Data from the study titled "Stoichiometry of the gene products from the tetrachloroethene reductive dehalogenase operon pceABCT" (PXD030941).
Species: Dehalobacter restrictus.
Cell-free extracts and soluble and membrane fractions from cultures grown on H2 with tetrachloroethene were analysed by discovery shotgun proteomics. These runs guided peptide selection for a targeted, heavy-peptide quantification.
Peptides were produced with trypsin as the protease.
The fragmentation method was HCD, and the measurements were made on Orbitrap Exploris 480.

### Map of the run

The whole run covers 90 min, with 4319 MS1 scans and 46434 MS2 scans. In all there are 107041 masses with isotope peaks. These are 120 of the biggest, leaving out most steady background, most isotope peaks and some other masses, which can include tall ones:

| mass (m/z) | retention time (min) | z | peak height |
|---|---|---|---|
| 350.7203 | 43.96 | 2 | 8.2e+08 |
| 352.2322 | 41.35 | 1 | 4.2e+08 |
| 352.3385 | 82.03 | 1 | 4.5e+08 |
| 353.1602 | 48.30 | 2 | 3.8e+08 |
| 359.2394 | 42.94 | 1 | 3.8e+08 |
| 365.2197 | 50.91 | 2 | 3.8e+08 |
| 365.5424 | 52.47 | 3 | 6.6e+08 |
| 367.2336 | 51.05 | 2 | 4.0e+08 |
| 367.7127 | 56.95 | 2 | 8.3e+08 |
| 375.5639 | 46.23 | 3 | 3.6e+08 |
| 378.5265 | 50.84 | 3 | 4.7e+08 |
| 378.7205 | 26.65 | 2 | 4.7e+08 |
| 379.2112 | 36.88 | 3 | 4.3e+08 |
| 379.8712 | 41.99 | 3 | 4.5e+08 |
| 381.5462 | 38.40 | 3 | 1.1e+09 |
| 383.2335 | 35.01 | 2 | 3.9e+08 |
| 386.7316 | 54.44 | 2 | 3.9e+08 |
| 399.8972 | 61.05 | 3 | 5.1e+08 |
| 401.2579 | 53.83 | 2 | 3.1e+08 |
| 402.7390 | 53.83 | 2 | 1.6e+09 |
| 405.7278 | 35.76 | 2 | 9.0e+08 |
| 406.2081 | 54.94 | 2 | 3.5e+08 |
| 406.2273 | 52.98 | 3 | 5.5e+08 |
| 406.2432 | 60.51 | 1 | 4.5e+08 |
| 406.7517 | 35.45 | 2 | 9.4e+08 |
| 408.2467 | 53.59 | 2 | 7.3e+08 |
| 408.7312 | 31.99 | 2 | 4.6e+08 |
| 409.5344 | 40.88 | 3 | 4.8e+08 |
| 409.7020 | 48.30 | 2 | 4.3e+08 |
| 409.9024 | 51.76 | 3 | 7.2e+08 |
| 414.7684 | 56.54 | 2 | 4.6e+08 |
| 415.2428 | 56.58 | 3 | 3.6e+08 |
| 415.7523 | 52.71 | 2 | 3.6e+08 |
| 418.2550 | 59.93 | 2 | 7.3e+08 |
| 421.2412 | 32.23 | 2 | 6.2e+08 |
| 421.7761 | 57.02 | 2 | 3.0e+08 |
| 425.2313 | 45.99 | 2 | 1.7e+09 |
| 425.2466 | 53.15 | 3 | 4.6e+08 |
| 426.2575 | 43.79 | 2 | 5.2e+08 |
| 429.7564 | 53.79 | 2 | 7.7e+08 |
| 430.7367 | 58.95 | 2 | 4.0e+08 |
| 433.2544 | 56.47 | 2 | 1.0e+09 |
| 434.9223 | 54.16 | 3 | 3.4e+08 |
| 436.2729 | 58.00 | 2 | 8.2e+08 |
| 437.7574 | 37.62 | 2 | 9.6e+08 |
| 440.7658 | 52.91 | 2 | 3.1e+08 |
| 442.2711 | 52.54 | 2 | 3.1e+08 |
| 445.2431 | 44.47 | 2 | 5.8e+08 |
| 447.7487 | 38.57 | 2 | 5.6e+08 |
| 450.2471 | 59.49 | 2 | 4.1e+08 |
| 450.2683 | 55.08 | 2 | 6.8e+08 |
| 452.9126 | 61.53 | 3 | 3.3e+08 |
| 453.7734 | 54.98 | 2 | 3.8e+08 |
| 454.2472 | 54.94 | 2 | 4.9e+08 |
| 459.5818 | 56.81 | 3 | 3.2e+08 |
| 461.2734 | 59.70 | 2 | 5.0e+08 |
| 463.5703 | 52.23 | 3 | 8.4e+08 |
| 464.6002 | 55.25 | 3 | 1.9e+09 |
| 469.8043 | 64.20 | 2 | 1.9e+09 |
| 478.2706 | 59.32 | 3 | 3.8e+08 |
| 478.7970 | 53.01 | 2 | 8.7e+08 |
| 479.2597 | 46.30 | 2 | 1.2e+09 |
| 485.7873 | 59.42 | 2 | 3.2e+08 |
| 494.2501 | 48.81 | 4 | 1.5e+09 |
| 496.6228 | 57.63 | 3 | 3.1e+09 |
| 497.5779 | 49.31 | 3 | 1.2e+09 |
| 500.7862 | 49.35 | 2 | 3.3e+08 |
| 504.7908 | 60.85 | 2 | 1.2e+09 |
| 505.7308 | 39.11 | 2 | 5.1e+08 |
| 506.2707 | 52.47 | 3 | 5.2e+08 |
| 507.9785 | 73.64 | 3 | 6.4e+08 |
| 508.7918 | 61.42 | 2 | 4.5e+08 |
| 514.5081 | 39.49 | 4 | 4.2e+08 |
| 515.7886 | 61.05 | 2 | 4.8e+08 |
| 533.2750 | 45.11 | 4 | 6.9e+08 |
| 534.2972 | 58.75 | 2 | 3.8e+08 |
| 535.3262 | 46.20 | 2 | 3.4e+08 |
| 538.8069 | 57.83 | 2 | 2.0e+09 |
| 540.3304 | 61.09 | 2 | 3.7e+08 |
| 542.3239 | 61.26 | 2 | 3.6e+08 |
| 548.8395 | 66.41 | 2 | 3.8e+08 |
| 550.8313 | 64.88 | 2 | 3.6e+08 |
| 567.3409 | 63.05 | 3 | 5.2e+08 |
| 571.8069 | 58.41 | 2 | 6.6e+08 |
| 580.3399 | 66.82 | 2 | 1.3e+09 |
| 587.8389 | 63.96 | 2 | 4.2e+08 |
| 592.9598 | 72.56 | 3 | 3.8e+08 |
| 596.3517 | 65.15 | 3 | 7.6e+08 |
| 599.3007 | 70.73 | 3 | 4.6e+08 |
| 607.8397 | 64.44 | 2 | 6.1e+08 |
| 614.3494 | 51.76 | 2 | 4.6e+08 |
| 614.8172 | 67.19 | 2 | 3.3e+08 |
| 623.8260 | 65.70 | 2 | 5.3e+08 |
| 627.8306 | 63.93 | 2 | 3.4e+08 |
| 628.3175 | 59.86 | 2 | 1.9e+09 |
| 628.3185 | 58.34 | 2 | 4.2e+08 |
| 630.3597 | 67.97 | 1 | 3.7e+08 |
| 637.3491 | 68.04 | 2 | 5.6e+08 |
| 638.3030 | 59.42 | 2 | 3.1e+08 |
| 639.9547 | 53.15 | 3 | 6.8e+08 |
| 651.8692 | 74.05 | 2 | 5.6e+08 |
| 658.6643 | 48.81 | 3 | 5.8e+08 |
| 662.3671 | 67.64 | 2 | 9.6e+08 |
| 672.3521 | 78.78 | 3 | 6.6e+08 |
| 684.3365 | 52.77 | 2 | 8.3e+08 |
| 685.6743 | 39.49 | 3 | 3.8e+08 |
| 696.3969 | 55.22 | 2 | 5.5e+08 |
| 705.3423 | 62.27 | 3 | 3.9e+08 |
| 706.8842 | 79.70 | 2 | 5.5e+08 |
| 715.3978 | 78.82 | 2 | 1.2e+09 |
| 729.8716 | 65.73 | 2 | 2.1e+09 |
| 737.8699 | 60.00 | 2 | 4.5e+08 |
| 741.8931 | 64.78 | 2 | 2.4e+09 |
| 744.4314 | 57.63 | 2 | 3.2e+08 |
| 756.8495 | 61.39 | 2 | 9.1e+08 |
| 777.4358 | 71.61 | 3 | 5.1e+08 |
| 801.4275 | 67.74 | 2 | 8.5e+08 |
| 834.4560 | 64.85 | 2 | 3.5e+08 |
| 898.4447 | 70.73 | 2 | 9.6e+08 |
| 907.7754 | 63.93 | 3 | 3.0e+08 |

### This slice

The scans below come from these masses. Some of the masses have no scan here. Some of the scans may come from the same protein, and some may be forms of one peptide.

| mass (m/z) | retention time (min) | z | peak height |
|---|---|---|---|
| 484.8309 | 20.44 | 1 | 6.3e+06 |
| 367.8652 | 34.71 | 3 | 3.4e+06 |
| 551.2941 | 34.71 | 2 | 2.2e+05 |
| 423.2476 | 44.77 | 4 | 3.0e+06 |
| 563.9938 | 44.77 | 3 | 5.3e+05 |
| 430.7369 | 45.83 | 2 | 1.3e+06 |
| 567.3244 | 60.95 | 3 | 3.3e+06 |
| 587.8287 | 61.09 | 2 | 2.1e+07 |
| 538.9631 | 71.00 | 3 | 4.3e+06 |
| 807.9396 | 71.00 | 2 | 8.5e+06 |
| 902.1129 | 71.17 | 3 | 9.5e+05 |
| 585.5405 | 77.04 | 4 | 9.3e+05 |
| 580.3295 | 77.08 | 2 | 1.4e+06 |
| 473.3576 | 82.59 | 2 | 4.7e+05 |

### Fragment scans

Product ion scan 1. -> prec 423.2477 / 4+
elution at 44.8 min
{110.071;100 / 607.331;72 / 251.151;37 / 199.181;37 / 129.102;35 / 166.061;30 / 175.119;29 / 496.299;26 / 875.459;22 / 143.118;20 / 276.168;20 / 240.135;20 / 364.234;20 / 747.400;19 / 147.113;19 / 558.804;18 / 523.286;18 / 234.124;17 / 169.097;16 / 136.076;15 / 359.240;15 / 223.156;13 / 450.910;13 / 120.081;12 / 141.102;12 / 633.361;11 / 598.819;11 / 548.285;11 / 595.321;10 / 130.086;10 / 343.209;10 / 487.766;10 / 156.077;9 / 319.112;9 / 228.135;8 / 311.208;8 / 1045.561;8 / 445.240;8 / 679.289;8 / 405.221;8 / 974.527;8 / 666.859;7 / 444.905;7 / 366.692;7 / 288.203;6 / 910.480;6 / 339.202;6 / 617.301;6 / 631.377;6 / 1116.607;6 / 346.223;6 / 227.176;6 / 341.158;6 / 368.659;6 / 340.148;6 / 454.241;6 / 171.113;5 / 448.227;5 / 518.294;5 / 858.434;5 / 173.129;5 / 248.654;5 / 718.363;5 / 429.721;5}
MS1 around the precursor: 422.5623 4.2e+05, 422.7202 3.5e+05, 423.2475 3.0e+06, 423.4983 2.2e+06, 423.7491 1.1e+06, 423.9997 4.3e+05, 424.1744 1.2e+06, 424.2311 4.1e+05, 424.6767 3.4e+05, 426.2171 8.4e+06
Marked peaks: 110.071 (immonium H); 607.331 (y11++); 251.151 (internal IH); 199.181 (a2); 175.119 (y1); 496.299 (y4); 875.459 (y7); 143.118 (internal AV-CO); 240.135 (internal PAA); 364.234 (internal LIH); 747.400 (y6); 558.804 (y10++); 523.286 (y9++); 169.097 (internal PA); 359.240 (y3); 223.156 (internal IH-CO); 450.910 (y12+++); 141.102 (internal PA-CO); 633.361 (y5); 598.819 (y11-NH3++); 487.766 (y8++); 228.135 (internal VQ); 1045.561 (y9); 405.221 (y11+++); 974.527 (y8); 288.203 (y2); 339.202 (internal PAAV); 1116.607 (y10); 227.176 (b2); 171.113 (internal AV); 858.434 (y7-NH3); 248.654 (y4++); 429.721 (y7-NH3++)
Candidates, best first: {"LLIHPAAVQNHHALR": "confident"}

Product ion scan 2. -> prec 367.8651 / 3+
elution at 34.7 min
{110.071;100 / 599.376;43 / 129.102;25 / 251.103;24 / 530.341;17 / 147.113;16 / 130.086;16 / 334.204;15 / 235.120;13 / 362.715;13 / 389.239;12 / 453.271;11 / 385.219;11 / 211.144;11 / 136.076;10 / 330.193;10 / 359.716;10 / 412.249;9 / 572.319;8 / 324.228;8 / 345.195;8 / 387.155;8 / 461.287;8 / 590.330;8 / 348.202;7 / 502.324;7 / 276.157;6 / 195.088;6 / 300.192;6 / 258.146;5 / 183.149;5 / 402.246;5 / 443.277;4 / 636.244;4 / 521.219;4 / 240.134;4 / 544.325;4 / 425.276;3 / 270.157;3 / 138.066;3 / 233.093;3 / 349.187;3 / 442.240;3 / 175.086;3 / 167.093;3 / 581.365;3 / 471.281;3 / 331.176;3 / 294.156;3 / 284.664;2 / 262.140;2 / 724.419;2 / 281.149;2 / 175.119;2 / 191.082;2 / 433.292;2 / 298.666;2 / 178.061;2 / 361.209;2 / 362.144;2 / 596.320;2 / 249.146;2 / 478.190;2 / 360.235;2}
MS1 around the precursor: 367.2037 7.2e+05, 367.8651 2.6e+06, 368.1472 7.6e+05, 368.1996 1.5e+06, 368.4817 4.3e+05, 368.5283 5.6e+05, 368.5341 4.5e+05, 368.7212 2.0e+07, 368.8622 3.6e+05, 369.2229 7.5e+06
Marked peaks: 110.071 (immonium H); 129.102 (y1-H2O); 251.103 (a2); 530.341 (y5); 147.113 (y1); 130.086 (y1-NH3); 334.204 (y6++); 362.715 (y7++); 136.076 (immonium Y); 412.249 (y8++); 195.088 (internal GH); 167.093 (internal GH-CO); 294.156 (internal VGH); 724.419 (y7); 360.235 (y3)
Candidates, best first: {"DYVGHGIGRK": "confident"}

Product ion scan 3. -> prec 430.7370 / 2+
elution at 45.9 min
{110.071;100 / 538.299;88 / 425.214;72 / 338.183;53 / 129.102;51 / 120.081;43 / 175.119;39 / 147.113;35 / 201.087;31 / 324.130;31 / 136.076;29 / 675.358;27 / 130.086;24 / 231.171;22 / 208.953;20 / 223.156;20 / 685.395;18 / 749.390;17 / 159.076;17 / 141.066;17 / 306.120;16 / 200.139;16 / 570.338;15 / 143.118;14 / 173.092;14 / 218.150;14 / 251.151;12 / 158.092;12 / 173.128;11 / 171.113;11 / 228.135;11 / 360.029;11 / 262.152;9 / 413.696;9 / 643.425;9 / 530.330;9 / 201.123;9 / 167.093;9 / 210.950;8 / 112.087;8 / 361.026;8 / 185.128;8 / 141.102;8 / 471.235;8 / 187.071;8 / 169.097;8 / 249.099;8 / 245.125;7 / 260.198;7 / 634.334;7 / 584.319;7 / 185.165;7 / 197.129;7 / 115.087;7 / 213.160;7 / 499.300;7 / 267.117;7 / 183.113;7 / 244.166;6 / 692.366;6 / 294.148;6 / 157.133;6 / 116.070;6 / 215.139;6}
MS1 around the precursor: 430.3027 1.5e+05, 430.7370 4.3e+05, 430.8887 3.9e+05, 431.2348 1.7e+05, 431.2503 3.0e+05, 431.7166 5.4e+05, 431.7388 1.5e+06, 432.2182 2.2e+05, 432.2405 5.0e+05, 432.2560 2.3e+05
Marked peaks: 129.102 (y1-H2O); 147.113 (y1); 130.086 (y1-NH3); 643.425 (y6); 530.330 (y5); 260.198 (y2)
Candidates, best first: {"C[+57.0215]GIAQALK": "leaning"}

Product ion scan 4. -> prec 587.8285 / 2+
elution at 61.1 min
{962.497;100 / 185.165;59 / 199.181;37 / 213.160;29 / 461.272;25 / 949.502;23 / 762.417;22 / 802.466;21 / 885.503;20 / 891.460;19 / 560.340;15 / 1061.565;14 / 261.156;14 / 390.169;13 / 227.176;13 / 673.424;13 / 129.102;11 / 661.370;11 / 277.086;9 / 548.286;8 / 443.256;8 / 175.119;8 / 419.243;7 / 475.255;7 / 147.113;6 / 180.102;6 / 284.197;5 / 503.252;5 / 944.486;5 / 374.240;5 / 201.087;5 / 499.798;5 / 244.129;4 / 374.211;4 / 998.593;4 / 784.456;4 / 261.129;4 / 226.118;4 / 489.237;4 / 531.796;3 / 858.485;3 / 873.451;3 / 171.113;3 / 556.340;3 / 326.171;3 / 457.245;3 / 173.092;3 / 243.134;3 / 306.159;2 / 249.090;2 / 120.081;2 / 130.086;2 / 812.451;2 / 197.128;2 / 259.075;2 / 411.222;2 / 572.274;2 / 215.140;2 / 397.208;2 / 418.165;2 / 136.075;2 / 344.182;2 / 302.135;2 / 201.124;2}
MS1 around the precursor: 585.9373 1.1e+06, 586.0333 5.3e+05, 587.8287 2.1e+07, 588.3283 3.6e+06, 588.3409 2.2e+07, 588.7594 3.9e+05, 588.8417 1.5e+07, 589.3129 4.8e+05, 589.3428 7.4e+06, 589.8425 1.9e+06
Marked peaks: 962.497 (y8); 185.165 (a2); 213.160 (b2); 762.417 (y6); 891.460 (y7); 1061.565 (y9); 661.370 (y5); 548.286 (y4); 175.119 (y1); 419.243 (y3); 284.197 (b3); 944.486 (y8-H2O); 201.087 (internal AE); 873.451 (y7-H2O); 171.113 (internal VA); 326.171 (internal ETL-H2O); 173.092 (internal AE-CO); 243.134 (internal LE); 306.159 (y2); 197.128 (internal TL-H2O); 215.140 (internal TL); 344.182 (internal ETL); 302.135 (internal AET)
Candidates, best first: {"IVAETLELMR": "confident"}
Looks chimeric with: LLM[+15.9949]ELVSLNK/2 at m/z 588.34, with 147.113 (y1); 227.176 (b2); 261.156 (y2); 374.211 (b3); 374.240 (y3); 461.272 (y4); 503.252 (b4); 560.340 (y5); 673.424 (y6); 802.466 (y7); 949.502 (y8)

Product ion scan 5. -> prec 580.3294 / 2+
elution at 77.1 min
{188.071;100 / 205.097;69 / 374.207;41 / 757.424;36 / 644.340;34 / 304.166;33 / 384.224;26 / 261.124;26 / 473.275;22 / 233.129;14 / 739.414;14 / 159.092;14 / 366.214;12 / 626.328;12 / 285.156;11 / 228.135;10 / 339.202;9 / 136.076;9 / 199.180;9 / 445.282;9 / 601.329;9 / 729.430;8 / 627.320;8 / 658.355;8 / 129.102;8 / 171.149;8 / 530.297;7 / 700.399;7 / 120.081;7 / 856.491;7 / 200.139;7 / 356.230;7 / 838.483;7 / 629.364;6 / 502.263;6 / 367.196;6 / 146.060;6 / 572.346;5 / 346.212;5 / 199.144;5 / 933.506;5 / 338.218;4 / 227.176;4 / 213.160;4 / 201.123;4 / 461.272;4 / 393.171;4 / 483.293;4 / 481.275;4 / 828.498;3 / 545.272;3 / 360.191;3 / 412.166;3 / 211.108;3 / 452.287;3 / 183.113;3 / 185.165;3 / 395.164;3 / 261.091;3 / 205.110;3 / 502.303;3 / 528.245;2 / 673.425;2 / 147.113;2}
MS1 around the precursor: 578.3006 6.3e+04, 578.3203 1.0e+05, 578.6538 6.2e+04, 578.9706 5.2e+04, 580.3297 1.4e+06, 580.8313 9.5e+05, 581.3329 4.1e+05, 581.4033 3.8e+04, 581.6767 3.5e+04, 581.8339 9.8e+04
Marked peaks: -
Candidates, best first: none found

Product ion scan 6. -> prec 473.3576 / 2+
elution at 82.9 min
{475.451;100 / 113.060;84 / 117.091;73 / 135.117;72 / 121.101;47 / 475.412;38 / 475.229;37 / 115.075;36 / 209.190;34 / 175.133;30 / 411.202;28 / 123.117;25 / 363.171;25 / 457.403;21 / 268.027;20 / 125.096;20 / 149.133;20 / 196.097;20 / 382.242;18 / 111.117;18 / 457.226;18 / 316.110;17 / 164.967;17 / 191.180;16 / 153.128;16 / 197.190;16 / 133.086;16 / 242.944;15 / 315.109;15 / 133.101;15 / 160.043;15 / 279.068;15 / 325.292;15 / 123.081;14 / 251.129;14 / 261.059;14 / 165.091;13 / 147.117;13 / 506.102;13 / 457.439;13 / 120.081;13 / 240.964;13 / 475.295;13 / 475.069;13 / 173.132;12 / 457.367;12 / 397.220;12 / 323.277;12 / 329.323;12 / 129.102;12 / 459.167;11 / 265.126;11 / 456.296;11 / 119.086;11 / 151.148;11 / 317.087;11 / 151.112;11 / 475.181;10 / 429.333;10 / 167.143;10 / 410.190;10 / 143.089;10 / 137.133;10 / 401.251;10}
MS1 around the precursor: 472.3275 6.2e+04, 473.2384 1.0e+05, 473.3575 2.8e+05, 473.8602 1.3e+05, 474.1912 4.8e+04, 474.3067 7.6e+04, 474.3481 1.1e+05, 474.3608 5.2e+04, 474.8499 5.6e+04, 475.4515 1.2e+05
Marked peaks: -
Candidates, best first: unidentified

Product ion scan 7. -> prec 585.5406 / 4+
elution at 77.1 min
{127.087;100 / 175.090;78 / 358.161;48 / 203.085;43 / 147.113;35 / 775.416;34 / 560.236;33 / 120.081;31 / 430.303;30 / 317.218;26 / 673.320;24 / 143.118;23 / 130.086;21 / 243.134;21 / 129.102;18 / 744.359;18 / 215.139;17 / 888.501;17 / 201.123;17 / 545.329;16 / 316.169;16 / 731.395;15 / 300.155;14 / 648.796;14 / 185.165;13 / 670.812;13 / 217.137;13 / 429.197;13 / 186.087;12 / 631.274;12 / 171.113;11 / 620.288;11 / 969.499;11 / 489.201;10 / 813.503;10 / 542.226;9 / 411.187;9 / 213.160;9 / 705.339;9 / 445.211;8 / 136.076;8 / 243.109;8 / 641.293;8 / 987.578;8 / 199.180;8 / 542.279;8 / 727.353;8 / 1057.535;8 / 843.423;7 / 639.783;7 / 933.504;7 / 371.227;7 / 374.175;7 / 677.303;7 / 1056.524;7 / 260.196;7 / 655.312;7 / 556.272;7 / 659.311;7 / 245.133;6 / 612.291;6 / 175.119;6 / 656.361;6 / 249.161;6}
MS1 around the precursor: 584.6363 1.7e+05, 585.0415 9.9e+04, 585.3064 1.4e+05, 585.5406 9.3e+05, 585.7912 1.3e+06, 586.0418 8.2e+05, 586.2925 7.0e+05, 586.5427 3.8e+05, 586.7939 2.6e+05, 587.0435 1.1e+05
Marked peaks: -
Candidates, best first: unassigned

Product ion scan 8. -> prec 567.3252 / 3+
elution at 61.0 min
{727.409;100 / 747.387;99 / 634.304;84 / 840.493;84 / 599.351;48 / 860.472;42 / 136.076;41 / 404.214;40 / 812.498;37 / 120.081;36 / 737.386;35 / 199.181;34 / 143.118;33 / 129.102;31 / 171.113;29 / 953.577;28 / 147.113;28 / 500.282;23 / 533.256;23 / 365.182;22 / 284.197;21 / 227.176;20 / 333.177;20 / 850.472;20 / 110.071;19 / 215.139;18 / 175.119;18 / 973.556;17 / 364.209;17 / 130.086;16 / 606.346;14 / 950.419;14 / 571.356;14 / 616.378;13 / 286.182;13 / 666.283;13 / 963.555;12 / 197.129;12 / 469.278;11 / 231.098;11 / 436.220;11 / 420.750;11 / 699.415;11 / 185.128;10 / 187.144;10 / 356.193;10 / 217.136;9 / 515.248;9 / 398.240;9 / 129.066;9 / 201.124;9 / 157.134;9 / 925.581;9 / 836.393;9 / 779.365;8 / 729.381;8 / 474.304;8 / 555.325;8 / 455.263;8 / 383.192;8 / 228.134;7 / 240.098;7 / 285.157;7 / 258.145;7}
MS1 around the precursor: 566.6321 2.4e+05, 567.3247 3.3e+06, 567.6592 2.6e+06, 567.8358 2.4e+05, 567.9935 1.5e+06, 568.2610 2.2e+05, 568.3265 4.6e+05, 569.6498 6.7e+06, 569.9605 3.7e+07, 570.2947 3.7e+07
Marked peaks: 727.409 (b6); 747.387 (y7); 634.304 (y6); 840.493 (b7); 599.351 (b5); 860.472 (y8); 404.214 (y4); 812.498 (a7); 199.181 (internal LL-CO); 129.102 (y1-H2O); 953.577 (b8); 147.113 (y1); 500.282 (b4); 533.256 (y5); 227.176 (internal LL); 333.177 (y3); 215.139 (internal LT); 973.556 (y9); 364.209 (b6++); 130.086 (y1-NH3); 571.356 (a5); 197.129 (internal LT-H2O); 231.098 (internal ET); 420.750 (b7++); 699.415 (a6); 187.144 (internal LT-CO); 515.248 (y5-H2O); 129.066 (internal AG); 201.124 (internal TV); 925.581 (a8); 729.381 (y7-H2O); 228.134 (internal VQ); 258.145 (y2-H2O)
Candidates, best first: {"LRETVQLLLTEAGEK": "confident"}

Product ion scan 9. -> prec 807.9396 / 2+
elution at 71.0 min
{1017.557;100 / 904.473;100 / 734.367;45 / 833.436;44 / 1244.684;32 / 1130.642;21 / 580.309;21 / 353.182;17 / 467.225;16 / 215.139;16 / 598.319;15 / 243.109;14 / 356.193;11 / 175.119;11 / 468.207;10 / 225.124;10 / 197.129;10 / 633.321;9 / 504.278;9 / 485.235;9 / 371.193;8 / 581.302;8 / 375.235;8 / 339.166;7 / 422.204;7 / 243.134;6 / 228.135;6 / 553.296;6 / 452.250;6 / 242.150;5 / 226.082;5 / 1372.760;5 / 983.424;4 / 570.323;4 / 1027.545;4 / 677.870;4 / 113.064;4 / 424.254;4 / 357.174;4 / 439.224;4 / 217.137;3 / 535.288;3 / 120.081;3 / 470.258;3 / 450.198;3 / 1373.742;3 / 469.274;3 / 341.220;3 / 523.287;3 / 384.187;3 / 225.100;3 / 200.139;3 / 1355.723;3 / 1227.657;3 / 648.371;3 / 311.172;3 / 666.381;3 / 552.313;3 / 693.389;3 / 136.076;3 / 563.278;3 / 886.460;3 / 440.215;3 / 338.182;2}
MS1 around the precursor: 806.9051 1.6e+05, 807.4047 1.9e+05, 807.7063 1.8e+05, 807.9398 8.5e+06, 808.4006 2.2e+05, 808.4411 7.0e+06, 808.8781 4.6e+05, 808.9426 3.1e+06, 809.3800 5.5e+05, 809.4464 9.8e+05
Marked peaks: 1017.557 (y9); 904.473 (y8); 734.367 (y6); 833.436 (y7); 1244.684 (y11); 1130.642 (y10); 580.309 (b5-H2O); 353.182 (b3-H2O); 467.225 (b4-H2O); 215.139 (a2); 598.319 (b5); 243.109 (internal QN); 356.193 (internal LQN); 175.119 (y1); 468.207 (b4-NH3); 225.124 (b2-H2O); 633.321 (y5); 504.278 (y4); 485.235 (b4); 371.193 (b3); 375.235 (y3); 243.134 (b2); 228.135 (internal NL); 242.150 (internal LQ); 570.323 (a5); 677.870 (y12-H2O++); 469.274 (internal LQNL); 341.220 (internal NLL); 200.139 (internal NL-CO); 1355.723 (y12-NH3); 1227.657 (y11-NH3); 693.389 (b6-H2O); 886.460 (y8-H2O)
Candidates, best first: {"ELQNLLAVTEESLR": "confident"}

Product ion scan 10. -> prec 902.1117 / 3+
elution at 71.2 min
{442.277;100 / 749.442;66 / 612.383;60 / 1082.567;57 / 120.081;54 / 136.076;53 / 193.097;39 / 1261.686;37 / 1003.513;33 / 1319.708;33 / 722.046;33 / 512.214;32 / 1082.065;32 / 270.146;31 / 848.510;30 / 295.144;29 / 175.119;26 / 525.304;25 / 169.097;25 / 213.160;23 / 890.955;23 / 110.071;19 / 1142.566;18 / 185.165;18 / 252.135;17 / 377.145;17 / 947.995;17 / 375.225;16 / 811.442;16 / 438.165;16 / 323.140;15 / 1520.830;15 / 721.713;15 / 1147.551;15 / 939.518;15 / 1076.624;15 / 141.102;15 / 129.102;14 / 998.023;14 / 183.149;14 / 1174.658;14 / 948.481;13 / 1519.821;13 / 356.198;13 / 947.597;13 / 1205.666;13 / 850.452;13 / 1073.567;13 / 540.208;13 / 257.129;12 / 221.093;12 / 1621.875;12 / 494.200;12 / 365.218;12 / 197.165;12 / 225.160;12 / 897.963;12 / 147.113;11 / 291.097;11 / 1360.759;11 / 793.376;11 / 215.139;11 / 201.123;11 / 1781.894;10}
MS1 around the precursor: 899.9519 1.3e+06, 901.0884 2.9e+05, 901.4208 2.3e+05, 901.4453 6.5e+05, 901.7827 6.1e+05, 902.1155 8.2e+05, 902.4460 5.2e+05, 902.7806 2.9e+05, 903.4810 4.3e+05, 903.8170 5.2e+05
Marked peaks: 442.277 (y4); 749.442 (y7); 612.383 (y6); 1082.567 (y20++ iso1); 120.081 (immonium F); 136.076 (immonium Y); 193.097 (a2); 1319.708 (y12); 512.214 (a5); 1082.065 (y20++); 270.146 (internal PAT); 848.510 (y8); 175.119 (y1); 169.097 (internal PA); 890.955 (y16++); 110.071 (immonium H); 252.135 (internal PAT-H2O); 375.225 (y7++); 1520.830 (y14 iso1); 1076.624 (y10); 141.102 (internal PA-CO); 998.023 (y18++); 1519.821 (y14); 1205.666 (y11); 540.208 (b5); 221.093 (b2); 215.139 (internal TL); 201.123 (internal SI)
Candidates, best first: {"GYN[+0.9840]GFPATLC[+57.0215]TSINEEVVHGIPGLR as its M+2 isotope": "fairly confident"}

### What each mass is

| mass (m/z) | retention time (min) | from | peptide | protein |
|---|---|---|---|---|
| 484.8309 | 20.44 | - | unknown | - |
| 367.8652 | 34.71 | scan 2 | DYVGHGIGRK | map |
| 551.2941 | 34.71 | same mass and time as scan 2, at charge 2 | DYVGHGIGRK | map |
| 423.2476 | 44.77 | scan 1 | LLIHPAAVQNHHALR | HD domain-containing protein (A0A857DM11) |
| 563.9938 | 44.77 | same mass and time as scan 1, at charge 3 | LLIHPAAVQNHHALR | HD domain-containing protein (A0A857DM11) |
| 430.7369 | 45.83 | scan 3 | C[+57.0215]GIAQALK (uncertain) | map, if the peptide is right |
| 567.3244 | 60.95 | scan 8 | LRETVQLLLTEAGEK | HD domain-containing protein (A0A857DM11) |
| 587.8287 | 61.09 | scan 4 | IVAETLELMR | map |
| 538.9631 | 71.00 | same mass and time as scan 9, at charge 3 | ELQNLLAVTEESLR | map |
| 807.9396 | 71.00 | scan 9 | ELQNLLAVTEESLR | map |
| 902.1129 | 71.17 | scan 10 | GYN[+0.9840]GFPATLC[+57.0215]TSINEEVVHGIPGLR as its M+2 isotope | map |
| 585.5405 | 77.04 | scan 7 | unknown | - |
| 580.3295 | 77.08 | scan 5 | unknown | - |
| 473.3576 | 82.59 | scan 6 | unknown | - |

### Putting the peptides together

- Scans 1 and 8: 2 peptides of HD domain-containing protein (GQ588_01860, A0A857DM11). These scans cover residues 115-144 of its 300 residues.
- Scans 2, 4, 9 and 10: 4 peptides of Methionine aminopeptidase (map, A0A857DEH7). These scans cover residues 19-28, 59-83, 118-131 and 164-173 of its 250 residues. Scan 3 may belong here too.